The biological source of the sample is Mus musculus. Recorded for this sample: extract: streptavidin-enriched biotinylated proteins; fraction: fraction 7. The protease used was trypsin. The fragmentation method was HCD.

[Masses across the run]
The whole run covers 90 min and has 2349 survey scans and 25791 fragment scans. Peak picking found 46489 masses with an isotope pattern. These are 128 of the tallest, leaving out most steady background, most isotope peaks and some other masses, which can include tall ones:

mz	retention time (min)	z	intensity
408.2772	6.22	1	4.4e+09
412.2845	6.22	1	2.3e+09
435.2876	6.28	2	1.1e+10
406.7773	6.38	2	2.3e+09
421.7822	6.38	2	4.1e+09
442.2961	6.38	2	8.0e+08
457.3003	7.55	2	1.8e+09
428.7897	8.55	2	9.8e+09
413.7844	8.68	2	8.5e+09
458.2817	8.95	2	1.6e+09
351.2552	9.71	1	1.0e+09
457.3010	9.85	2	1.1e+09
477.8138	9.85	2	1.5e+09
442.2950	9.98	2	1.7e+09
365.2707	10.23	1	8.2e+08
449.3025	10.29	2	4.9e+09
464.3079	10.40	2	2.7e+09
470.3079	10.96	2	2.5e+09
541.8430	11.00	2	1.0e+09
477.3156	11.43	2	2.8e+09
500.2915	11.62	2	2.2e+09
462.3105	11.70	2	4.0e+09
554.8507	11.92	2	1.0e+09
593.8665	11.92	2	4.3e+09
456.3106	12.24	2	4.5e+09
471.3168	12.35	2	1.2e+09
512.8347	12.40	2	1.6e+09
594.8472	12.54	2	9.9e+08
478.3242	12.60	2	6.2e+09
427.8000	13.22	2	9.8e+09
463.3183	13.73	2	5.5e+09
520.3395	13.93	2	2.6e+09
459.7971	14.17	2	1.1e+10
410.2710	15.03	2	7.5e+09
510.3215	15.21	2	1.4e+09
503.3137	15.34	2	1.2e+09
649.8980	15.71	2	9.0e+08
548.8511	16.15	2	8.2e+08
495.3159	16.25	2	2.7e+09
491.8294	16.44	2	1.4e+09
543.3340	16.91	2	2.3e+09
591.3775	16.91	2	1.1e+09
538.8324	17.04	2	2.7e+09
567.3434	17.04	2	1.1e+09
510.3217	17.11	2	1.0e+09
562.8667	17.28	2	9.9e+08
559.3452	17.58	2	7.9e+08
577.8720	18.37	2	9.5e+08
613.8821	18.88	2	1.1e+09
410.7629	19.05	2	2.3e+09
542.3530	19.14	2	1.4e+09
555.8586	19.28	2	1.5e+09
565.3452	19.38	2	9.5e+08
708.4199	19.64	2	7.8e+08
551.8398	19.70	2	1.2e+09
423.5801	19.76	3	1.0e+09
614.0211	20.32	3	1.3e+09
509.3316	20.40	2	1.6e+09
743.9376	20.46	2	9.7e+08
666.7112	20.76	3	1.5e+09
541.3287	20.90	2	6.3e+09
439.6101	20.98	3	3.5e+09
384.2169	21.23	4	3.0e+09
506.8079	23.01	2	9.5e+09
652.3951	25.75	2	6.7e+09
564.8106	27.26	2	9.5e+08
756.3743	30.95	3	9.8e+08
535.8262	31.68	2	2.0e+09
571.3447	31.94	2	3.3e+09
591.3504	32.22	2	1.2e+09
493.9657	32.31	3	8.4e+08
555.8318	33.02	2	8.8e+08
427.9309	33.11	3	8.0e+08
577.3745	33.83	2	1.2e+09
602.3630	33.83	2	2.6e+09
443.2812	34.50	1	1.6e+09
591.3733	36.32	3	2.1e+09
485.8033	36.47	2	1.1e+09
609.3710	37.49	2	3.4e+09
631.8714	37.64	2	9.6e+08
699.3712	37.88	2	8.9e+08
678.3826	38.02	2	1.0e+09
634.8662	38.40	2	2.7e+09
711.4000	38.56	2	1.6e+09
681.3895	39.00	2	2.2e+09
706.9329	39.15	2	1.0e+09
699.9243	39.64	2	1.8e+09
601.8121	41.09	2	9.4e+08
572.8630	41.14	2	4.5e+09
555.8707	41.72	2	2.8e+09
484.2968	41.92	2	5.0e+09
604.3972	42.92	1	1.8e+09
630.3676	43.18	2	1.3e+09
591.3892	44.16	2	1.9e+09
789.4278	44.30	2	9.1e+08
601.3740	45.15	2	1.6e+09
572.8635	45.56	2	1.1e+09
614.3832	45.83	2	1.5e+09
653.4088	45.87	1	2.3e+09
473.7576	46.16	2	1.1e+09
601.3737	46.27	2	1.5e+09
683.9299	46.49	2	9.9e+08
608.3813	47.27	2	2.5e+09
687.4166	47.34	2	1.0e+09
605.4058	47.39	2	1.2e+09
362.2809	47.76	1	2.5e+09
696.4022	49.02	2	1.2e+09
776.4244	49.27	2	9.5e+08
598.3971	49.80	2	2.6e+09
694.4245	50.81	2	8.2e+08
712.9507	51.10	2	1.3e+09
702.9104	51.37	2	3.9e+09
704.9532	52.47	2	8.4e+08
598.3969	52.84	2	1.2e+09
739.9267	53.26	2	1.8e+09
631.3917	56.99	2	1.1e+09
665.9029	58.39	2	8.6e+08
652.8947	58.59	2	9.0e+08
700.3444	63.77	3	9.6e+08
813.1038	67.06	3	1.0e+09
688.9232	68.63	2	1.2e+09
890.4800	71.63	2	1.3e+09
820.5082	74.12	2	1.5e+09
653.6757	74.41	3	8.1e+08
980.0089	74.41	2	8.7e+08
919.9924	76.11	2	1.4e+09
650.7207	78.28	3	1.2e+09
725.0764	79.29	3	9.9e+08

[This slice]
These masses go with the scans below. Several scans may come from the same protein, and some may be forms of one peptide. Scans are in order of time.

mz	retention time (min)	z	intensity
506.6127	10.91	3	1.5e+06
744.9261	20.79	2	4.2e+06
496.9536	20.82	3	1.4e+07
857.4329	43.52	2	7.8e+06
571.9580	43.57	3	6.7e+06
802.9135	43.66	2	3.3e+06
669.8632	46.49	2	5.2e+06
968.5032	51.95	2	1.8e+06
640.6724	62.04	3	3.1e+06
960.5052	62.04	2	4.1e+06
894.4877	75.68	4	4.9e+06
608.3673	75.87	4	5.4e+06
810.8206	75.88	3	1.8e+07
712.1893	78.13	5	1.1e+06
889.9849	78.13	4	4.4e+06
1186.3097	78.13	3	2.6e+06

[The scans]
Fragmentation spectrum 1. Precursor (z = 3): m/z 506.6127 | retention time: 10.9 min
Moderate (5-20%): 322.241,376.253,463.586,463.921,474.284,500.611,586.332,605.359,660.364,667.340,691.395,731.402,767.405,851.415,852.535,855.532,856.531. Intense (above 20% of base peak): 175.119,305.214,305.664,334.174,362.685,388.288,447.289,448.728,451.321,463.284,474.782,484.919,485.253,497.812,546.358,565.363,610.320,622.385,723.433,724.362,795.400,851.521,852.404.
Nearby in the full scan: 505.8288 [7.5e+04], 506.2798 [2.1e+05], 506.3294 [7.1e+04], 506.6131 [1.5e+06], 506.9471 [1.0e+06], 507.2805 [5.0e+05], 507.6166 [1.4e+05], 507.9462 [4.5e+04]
Identified fragments:
y1 +K[+304.2071]: 451.321
y2 +N: 565.363
y3 +G: 622.385
y4 +T: 723.433
b2 +[+304.2071]-TG: 463.284
b3 +M[+15.9949]: 610.320
b4 +G: 667.340
b5 +G: 724.362
b6 +A: 795.400
y3-NH3: 605.359
b5-CH4SO: 660.364
b6-CH4SO: 731.402
a6: 767.405
p-H2O 3+: 500.611
intact tag: 305.214
Likeliest peptide: [+304.2071]-TGM[+15.9949]GGATGNK[+304.2071]
Reliability: high

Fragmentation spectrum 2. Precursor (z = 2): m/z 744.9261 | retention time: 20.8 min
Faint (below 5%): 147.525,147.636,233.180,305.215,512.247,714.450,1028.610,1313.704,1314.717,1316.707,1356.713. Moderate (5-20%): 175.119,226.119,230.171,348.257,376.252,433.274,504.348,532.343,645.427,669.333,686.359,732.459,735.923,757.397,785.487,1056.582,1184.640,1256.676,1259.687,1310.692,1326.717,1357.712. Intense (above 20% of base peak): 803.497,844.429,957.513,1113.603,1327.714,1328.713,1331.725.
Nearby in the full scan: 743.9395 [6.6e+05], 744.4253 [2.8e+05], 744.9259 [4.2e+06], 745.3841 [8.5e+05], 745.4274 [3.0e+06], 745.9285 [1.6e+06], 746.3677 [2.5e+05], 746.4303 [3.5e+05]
Identified fragments:
y1 +R: 175.119
y6: 686.359
y7 +A: 757.397
y8 +S: 844.429
y9 +I: 957.513
y10 +V: 1056.582
y11 +G: 1113.603
b1 +[+304.2071]-A: 376.252
b2 +G: 433.274
b3 +V: 532.343
b4 +I: 645.427
b5 +S: 732.459
b6 +A: 803.497
b8 +PQ: 1028.610
y6-NH3: 669.333
b5-H2O: 714.450
b6-H2O: 785.487
a1: 348.257
a3: 504.348
p-H2O 2+: 735.923
internal PQ: 226.119
internal PQSQA: 512.247
intact tag: 305.215
Likeliest peptide: [+304.2071]-AGVISAPQSQAR
Reliability: high

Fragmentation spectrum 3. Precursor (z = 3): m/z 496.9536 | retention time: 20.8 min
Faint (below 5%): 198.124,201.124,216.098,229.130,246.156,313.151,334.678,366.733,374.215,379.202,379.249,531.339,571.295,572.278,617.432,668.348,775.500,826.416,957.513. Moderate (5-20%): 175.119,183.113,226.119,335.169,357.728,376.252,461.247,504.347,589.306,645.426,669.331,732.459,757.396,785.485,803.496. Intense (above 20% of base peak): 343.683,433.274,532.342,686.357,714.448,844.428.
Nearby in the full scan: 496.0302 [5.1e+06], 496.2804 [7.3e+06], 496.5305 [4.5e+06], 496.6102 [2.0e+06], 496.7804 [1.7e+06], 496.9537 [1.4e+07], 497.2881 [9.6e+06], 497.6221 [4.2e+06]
The same neutral mass as scan 2, in a different charge state and at about the same time. The peaks in common include scan 2's b4, b5, b6, y1, y6, y7, y8 and y9.
Identified fragments:
y1 +R: 175.119
y2 +A: 246.156
y3 +Q: 374.215
y4 +S: 461.247
y5 +Q: 589.306
y6 +P: 686.357
y6 2+: 343.683
y7 +A: 757.396
y7 2+: 379.202
y8 +S: 844.428
y9 +I: 957.513
b1 +[+304.2071]-A: 376.252
b2 +G: 433.274
b3 +V: 532.342
b4 +I: 645.426
b5 +S: 732.459
b6 +A: 803.496
y2-NH3: 229.130
y5-H2O: 571.295
y5-NH3: 572.278
y6-H2O: 668.348
y6-NH3: 669.331
y6-H2O 2+: 334.678
y6-NH3 2+: 335.169
y8-H2O: 826.416
b5-H2O: 714.448
b6-H2O: 785.485
a3: 504.347
a4: 617.432
a6: 775.500
internal IS-H2O: 183.113
internal PQ-CO: 198.124
internal IS: 201.124
internal QS: 216.098
internal PQ: 226.119
internal PQS: 313.151
Likeliest peptide: [+304.2071]-AGVISAPQSQAR
Reliability: high

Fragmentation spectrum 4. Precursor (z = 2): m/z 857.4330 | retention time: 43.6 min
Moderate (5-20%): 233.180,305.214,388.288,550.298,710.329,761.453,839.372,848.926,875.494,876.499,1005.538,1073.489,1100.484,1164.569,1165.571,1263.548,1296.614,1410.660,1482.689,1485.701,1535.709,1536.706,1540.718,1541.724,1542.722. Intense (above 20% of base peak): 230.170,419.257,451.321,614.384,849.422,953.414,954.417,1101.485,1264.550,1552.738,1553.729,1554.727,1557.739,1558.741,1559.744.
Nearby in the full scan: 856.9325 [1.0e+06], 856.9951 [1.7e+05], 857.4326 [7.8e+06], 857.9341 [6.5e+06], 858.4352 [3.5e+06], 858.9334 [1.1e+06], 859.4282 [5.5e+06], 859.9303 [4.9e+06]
Identified fragments:
y1 +K[+304.2071]: 451.321
y2 +Y: 614.384
y3 +F: 761.453
y4 +N: 875.494
y6 +C[+57.0215]E: 1164.569
b1 +[+304.2071]-N: 419.257
b2 +M: 550.298
b3 +C[+57.0215]: 710.329
b4 +E: 839.372
b5 +N: 953.414
b6 +F: 1100.484
b7 +Y: 1263.548
p-NH3 2+: 848.926
intact tag: 305.214
b5 M+1: 954.417
Likeliest peptide: [+304.2071]-NMC[+57.0215]ENFYK[+304.2071]
Reliability: high

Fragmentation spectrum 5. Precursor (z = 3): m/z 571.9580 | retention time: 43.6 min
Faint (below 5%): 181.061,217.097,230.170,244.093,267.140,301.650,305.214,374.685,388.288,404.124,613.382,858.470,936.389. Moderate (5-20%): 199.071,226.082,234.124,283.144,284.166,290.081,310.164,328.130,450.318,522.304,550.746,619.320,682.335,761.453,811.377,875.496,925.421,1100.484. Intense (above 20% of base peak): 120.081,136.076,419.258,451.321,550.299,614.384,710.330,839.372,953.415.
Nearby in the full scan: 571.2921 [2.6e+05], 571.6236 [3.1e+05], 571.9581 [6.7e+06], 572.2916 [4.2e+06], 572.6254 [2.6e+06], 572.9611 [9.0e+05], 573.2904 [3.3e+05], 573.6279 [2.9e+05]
The same neutral mass as scan 4, at another charge and at about the same time. Shared peaks include scan 4's b3, b4, b5, b6, y1, y2, y3 and y4.
Identified fragments:
y1 +K[+304.2071]: 451.321
y2 +Y: 614.384
y3 +F: 761.453
y4 +N: 875.496
b1 +[+304.2071]-N: 419.258
b2 +M: 550.299
b3 +C[+57.0215]: 710.330
b4 +E: 839.372
b5 +N: 953.415
b6 +F: 1100.484
y4-NH3: 858.470
b5-NH3: 936.389
a2: 522.304
a3: 682.335
a4: 811.377
a5: 925.421
internal EN-H2O: 226.082
internal EN: 244.093
internal C[+57.0215]E: 290.081
internal C[+57.0215]EN: 404.124
imm. F: 120.081
imm. Y: 136.076
intact tag: 305.214
Likeliest peptide: [+304.2071]-NMC[+57.0215]ENFYK[+304.2071]
Reliability: high

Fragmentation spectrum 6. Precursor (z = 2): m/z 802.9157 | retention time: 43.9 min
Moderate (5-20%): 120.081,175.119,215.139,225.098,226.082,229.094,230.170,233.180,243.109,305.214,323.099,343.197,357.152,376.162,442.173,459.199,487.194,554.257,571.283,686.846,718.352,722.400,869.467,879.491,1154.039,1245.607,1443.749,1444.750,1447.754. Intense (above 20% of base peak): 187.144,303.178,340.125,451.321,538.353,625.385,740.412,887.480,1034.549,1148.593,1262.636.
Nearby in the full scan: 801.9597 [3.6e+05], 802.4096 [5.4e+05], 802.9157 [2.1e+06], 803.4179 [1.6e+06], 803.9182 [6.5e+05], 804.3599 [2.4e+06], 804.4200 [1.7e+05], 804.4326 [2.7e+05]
Identified fragments:
y1 +K[+304.2071]: 451.321
y2 +S: 538.353
y3 +S: 625.385
y4 +D: 740.412
y5 +F: 887.480
y6 +F: 1034.549
y7 +N: 1148.593
y8 +N: 1262.636
b2 +TI: 215.139
b3 +Q: 343.197
b5 +NN: 571.283
b6 +F: 718.352
y4-H2O: 722.400
y5-H2O: 869.467
y8-NH3: 1245.607
y9-H2O 2+: 686.846
b5-NH3: 554.257
a2: 187.144
internal NN: 229.094
internal QN: 243.109
internal QNN: 357.152
internal NNF: 376.162
imm. F: 120.081
intact tag: 305.214
Likeliest peptide: TIQNNFFDSSK[+304.2071]
Reliability: high

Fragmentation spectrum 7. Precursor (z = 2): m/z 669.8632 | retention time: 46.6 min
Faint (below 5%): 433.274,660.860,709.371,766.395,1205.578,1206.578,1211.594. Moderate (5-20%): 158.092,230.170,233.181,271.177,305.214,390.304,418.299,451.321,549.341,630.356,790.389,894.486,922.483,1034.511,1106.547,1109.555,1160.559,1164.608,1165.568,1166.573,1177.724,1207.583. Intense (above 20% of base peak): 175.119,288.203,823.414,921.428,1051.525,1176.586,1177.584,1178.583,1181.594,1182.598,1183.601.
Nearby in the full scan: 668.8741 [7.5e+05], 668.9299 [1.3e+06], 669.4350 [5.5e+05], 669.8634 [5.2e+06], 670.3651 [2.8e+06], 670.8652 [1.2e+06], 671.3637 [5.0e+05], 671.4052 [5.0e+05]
Identified fragments:
y1 +R: 175.119
y2 +I: 288.203
y6: 630.356
y7 +C[+57.0215]: 790.389
y8 +M: 921.428
b1 +[+304.2071]-L: 418.299
b2 +M: 549.341
b3 +C[+57.0215]: 709.371
b4 +G: 766.395
b5 +G: 823.414
b6 +V: 922.483
b7 +E: 1051.525
b8 +I: 1164.608
y1-NH3: 158.092
y2-NH3: 271.177
a1: 390.304
a6: 894.486
p-H2O 2+: 660.860
intact tag: 305.214
Likeliest peptide: [+304.2071]-LMC[+57.0215]GGVEIR
Reliability: high

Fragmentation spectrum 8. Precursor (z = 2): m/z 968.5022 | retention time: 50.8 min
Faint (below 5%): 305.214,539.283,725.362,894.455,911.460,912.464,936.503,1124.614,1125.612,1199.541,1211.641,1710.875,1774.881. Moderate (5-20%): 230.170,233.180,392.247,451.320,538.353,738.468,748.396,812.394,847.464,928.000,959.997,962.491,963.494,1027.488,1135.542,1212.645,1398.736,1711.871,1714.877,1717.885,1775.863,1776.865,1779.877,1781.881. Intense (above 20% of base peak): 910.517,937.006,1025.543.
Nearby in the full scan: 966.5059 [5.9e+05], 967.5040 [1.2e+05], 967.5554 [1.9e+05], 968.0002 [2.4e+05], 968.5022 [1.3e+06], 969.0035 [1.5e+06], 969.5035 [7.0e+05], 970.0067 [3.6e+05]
Identified fragments:
y1 +K[+304.2071]: 451.320
y2 +S: 538.353
y4 +SI: 738.468
y6 +GD: 910.517
y7 +N[+0.9840]: 1025.543
y8 +V: 1124.614
y9 +S: 1211.641
b1 +[+304.2071]-S: 392.247
b2 +M[+15.9949]: 539.283
b3 +W: 725.362
b4 +S: 812.394
b5 +V: 911.460
b4-CH4SO: 748.396
b5-CH4SO: 847.464
b6-CH4SO: 962.491
p-CH4SO 2+: 936.503
p-NH3 2+: 959.997
intact tag: 305.214
b6-CH4SO M+1: 963.494
y8 M+1: 1125.612
y9 M+1: 1212.645
Likeliest peptide: [+304.2071]-SM[+15.9949]WSVN[+0.9840]GDSISK[+304.2071]
Reliability: high

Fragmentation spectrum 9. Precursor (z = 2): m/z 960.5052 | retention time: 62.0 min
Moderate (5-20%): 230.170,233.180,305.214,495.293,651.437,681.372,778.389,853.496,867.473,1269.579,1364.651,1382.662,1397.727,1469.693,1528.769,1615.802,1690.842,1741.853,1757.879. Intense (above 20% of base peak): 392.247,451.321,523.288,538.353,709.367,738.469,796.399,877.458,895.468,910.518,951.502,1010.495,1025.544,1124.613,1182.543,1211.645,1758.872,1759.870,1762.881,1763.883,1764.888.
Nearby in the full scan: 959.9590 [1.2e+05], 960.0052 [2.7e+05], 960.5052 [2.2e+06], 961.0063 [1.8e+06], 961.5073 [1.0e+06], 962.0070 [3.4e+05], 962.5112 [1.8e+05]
Compared with scan 8, the neutral mass is about 15.99 Da lighter. The peaks in common include scan 8's b1, y1, y2, y4, y6, y7, y8 and y9. Shifted by that mass: scan 8's b2 to 523.288, b3 to 709.367, b4 to 796.399, b5 to 895.468.
Identified fragments:
y1 +K[+304.2071]: 451.321
y2 +S: 538.353
y3 +I: 651.437
y4 +S: 738.469
y5 +D: 853.496
y6 +G: 910.518
y7 +N[+0.9840]: 1025.544
y8 +V: 1124.613
y9 +S: 1211.645
y10 +W: 1397.727
y11 +M: 1528.769
b1 +[+304.2071]-S: 392.247
b2 +M: 523.288
b3 +W: 709.367
b4 +S: 796.399
b5 +V: 895.468
b6 +N[+0.9840]: 1010.495
b8 +GD: 1182.543
b9 +S: 1269.579
b10 +I: 1382.662
b11 +S: 1469.693
b4-H2O: 778.389
b5-H2O: 877.458
b10-H2O: 1364.651
a2: 495.293
a3: 681.372
a5: 867.473
p-H2O 2+: 951.502
intact tag: 305.214
Likeliest peptide: [+304.2071]-SMWSVN[+0.9840]GDSISK[+304.2071]
Reliability: high

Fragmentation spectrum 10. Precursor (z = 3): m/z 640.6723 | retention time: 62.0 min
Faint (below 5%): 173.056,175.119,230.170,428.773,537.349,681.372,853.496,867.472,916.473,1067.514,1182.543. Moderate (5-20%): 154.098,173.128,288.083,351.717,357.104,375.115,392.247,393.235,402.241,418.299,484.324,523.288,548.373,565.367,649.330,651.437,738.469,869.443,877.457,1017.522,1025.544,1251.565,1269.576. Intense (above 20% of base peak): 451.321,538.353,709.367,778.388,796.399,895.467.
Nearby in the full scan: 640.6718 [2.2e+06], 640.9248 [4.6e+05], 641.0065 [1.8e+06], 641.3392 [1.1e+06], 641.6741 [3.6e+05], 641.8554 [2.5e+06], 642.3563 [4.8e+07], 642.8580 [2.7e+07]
The same neutral mass as scan 9, in a different charge state and at about the same time. Shared peaks include that scan's b8, b9, y1, y2, y3, y4, y5 and y7.
Identified fragments:
y1 +K[+304.2071]: 451.321
y2 +S: 538.353
y3 +I: 651.437
y4 +S: 738.469
y5 +D: 853.496
y7 +N[+0.9840]G: 1025.544
b1 +[+304.2071]-S: 392.247
b2 +M: 523.288
b3 +W: 709.367
b4 +S: 796.399
b5 +V: 895.467
b7 +N[+0.9840]G: 1067.514
b8 +D: 1182.543
b9 +S: 1269.576
b4-H2O: 778.388
b5-H2O: 877.457
b9-H2O: 1251.565
a3: 681.372
a5: 867.472
internal N[+0.9840]G: 173.056
internal N[+0.9840]GD: 288.083
internal N[+0.9840]GDS: 375.115
Likeliest peptide: [+304.2071]-SMWSVN[+0.9840]GDSISK[+304.2071]
Reliability: fairly high

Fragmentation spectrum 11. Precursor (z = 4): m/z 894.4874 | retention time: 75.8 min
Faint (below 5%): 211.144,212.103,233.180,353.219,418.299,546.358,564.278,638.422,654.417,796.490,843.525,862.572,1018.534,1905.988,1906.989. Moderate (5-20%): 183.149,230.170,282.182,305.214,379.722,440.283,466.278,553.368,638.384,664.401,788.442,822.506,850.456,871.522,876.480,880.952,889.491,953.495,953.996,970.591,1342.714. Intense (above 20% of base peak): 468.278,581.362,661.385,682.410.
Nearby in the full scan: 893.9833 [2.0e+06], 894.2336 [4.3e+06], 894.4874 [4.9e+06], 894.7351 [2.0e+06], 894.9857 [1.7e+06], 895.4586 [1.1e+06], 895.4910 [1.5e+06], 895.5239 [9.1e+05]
Identified fragments:
y4: 466.278
y7 +PPQ: 788.442
y8 +T: 889.491
y9 +E: 1018.534
y12 +PNL: 1342.714
y18: 1905.988
y18 2+: 953.495
b1 +[+304.2071]-L: 418.299
b2 +Q: 546.358
b3 +D: 661.385
b5 +PL: 871.522
b6 +V: 970.591
a5: 843.525
internal PIA: 282.182
internal PIAA: 353.219
internal PPSGPQ: 564.278
intact tag: 305.214
y18 2+ M+1: 953.996
y18 M+1: 1906.989
Likeliest peptide: [+304.2071]-LQDPLVPIAAPTM[+15.9949]PPSGPQPNLETPPQPPPR via the M+2 peak
Reliability: fairly high

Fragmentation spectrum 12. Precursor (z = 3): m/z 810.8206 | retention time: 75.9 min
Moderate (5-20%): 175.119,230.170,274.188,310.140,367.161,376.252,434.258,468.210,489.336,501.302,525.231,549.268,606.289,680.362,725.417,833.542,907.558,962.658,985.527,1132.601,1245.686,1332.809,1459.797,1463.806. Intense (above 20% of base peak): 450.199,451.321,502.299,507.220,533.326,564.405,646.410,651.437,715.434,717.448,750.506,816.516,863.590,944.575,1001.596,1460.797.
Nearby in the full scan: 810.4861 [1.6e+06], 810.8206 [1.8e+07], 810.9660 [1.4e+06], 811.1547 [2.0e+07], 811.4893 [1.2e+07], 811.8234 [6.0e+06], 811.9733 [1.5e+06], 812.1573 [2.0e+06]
Identified fragments:
y1 +K[+304.2071]: 451.321
y2 +I: 564.405
y3 +S: 651.437
y4 +V: 750.506
y5 +L: 863.590
y6 +V: 962.658
y10: 1332.809
y11 2+ +P: 715.434
b1 +[+304.2071]-E: 434.258
b2 +V: 533.326
b3 +I: 646.410
b4 +A: 717.448
b5 +V: 816.516
b6 +Q: 944.575
b7 +G: 1001.596
internal PPD: 310.140
internal GPPD: 367.161
internal PPDGT: 468.210
Likeliest peptide: [+304.2071]-EVIAVQGPPDGTVLVSIK[+304.2071]
Reliability: high

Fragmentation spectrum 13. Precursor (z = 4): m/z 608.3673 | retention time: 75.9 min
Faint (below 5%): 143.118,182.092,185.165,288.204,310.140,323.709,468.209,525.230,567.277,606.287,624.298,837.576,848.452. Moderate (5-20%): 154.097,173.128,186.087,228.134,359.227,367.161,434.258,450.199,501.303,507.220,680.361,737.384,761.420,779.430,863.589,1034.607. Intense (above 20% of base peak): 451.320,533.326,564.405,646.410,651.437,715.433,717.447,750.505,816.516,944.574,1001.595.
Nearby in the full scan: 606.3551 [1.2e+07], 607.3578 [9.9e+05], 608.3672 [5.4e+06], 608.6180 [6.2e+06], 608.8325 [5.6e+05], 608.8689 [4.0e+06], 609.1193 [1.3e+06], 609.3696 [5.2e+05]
The same neutral mass as scan 12, at another charge and at about the same time. Recurring here: that scan's b6, b7, y1, y2, y3, y4, y5 and y11 2+.
Identified fragments:
y1 +K[+304.2071]: 451.320
y2 +I: 564.405
y3 +S: 651.437
y4 +V: 750.505
y5 +L: 863.589
y11 2+: 715.433
b1 +[+304.2071]-E: 434.258
b2 +V: 533.326
b3 +I: 646.410
b4 +A: 717.447
b5 +V: 816.516
b6 +Q: 944.574
b7 +G: 1001.595
internal QG: 186.087
internal VQ: 228.134
internal PPD: 310.140
internal GPPD: 367.161
internal PPDGT: 468.209
internal PPDGTV: 567.277
Likeliest peptide: [+304.2071]-EVIAVQGPPDGTVLVSIK[+304.2071]
Reliability: high

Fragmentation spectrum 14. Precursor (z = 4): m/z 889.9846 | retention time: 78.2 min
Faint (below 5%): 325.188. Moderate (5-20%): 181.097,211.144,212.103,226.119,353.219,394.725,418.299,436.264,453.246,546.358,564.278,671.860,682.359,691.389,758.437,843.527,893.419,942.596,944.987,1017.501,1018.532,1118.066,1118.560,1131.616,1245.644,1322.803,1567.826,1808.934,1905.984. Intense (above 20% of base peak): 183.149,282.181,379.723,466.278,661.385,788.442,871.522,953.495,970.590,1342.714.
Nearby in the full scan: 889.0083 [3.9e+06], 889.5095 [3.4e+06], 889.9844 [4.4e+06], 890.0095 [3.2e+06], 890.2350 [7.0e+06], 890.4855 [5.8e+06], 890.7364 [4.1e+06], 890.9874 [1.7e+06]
Identified fragments:
y4: 466.278
y6 +PQ: 691.389
y7 +P: 788.442
y7 2+: 394.725
y9 +ET: 1018.532
y10 +L: 1131.616
y12 +PN: 1342.714
y12 2+: 671.860
y14 +PQ: 1567.826
y17 +PSG: 1808.934
y18 +P: 1905.984
y18 2+: 953.495
y21 2+ +PTM: 1118.066
b1 +[+304.2071]-L: 418.299
b2 +Q: 546.358
b3 +D: 661.385
b4 +P: 758.437
b5 +L: 871.522
b6 +V: 970.590
b10: 1322.803
y18-NH3 2+: 944.987
a5: 843.527
a6: 942.596
internal PL-CO: 183.149
internal PL: 211.144
internal PN: 212.103
internal PQ: 226.119
internal PIA: 282.181
internal PNL: 325.188
internal PIAA: 353.219
internal QPNL: 453.246
internal PPSGPQ: 564.278
y21 2+ M+1: 1118.560
Likeliest peptide: [+304.2071]-LQDPLVPIAAPTMPPSGPQPNLETPPQPPPR
Reliability: high

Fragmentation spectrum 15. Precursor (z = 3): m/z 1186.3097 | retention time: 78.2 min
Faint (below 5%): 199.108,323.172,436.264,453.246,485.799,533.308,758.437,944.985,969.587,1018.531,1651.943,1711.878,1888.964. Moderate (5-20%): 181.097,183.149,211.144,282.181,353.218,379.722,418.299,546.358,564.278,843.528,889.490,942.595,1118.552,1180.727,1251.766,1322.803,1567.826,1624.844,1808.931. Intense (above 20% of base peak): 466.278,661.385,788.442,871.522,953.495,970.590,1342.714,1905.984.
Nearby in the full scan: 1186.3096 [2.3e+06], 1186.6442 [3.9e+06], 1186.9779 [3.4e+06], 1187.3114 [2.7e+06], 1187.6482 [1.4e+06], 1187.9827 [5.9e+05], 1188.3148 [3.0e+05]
Same neutral mass as scan 14, at another charge and at about the same time. Shared peaks include that scan's y4, y7, y9, y12, y14, y17, y18 and y18 2+.
Identified fragments:
y4: 466.278
y7 +PPQ: 788.442
y8 +T: 889.490
y9 +E: 1018.531
y12 +PNL: 1342.714
y14 +PQ: 1567.826
y15 +G: 1624.844
y16 +S: 1711.878
y17 +P: 1808.931
y18 +P: 1905.984
y18 2+: 953.495
b1 +[+304.2071]-L: 418.299
b2 +Q: 546.358
b3 +D: 661.385
b4 +P: 758.437
b5 +L: 871.522
b6 +V: 970.590
b8 +PI: 1180.727
b9 +A: 1251.766
b10 +A: 1322.803
b13 +PTM: 1651.943
y18-NH3: 1888.964
y18-NH3 2+: 944.985
a5: 843.528
a6: 942.595
internal PT-H2O: 181.097
internal PL-CO: 183.149
internal PT: 199.108
internal PL: 211.144
internal PIA: 282.181
internal PQP: 323.172
internal PIAA: 353.218
internal QPNL: 453.246
internal PPSGPQ: 564.278
Likeliest peptide: [+304.2071]-LQDPLVPIAAPTMPPSGPQPNLETPPQPPPR
Reliability: high

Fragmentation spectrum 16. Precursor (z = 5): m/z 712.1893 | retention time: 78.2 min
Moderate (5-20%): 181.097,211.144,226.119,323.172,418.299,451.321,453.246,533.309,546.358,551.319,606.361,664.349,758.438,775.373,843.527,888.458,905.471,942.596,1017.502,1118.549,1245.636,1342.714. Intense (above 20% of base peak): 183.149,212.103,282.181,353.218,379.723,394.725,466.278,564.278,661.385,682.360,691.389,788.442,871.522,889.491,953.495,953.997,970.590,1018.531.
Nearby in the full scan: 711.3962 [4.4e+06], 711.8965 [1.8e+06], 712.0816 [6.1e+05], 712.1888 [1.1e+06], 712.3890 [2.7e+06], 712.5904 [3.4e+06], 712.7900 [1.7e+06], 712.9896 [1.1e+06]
Same neutral mass as scan 14, at another charge and at about the same time. Shared peaks include that scan's b6, y4, y6, y7, y7 2+, y9, y12 and y18 2+.
Identified fragments:
y4: 466.278
y6 +PQ: 691.389
y7 +P: 788.442
y7 2+: 394.725
y8 +T: 889.491
y9 +E: 1018.531
y12 +PNL: 1342.714
y18 2+: 953.495
b1 +[+304.2071]-L: 418.299
b2 +Q: 546.358
b3 +D: 661.385
b4 +P: 758.438
b5 +L: 871.522
b6 +V: 970.590
a5: 843.527
a6: 942.596
internal PL-CO: 183.149
internal PL: 211.144
internal PN: 212.103
internal PQ: 226.119
internal PIA: 282.181
internal PQP: 323.172
internal PIAA: 353.218
internal QPNL: 453.246
internal PIAAPT: 551.319
internal PPSGPQ: 564.278
y18 2+ M+1: 953.997
Likeliest peptide: [+304.2071]-LQDPLVPIAAPTMPPSGPQPNLETPPQPPPR
Reliability: fairly high

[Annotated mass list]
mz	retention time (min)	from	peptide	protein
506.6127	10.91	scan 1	[+304.2071]-TGM[+15.9949]GGATGNK[+304.2071]	Synj1
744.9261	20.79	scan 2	[+304.2071]-AGVISAPQSQAR	Synj1
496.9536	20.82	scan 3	[+304.2071]-AGVISAPQSQAR	Synj1
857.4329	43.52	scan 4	[+304.2071]-NMC[+57.0215]ENFYK[+304.2071]	Synj1
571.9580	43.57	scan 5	[+304.2071]-NMC[+57.0215]ENFYK[+304.2071]	Synj1
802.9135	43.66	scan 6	TIQNNFFDSSK[+304.2071]	Synj1
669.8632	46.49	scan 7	[+304.2071]-LMC[+57.0215]GGVEIR	Synj1
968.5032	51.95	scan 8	[+304.2071]-SM[+15.9949]WSVN[+0.9840]GDSISK[+304.2071]	Synj1
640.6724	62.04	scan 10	[+304.2071]-SMWSVN[+0.9840]GDSISK[+304.2071]	Synj1
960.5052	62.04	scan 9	[+304.2071]-SMWSVN[+0.9840]GDSISK[+304.2071]	Synj1
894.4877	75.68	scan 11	[+304.2071]-LQDPLVPIAAPTM[+15.9949]PPSGPQPNLETPPQPPPR via the M+2 peak	Synj1
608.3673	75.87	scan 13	[+304.2071]-EVIAVQGPPDGTVLVSIK[+304.2071]	Synj1
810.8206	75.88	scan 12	[+304.2071]-EVIAVQGPPDGTVLVSIK[+304.2071]	Synj1
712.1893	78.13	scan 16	[+304.2071]-LQDPLVPIAAPTMPPSGPQPNLETPPQPPPR	Synj1
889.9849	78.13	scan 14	[+304.2071]-LQDPLVPIAAPTMPPSGPQPNLETPPQPPPR	Synj1
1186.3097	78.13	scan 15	[+304.2071]-LQDPLVPIAAPTMPPSGPQPNLETPPQPPPR	Synj1

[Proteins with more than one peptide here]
- Scans 1, 2, 3, 4, 5, 6, 7, 8, 9, 10, 11, 12, 13, 14, 15 and 16: 8 peptides of Synaptojanin-1 (Synj1, Q8CHC4). These scans cover residues 182-190, 427-438, 462-472, 519-526, 660-669, 884-901, 1199-1210 and 1257-1287 of its 1574 residues.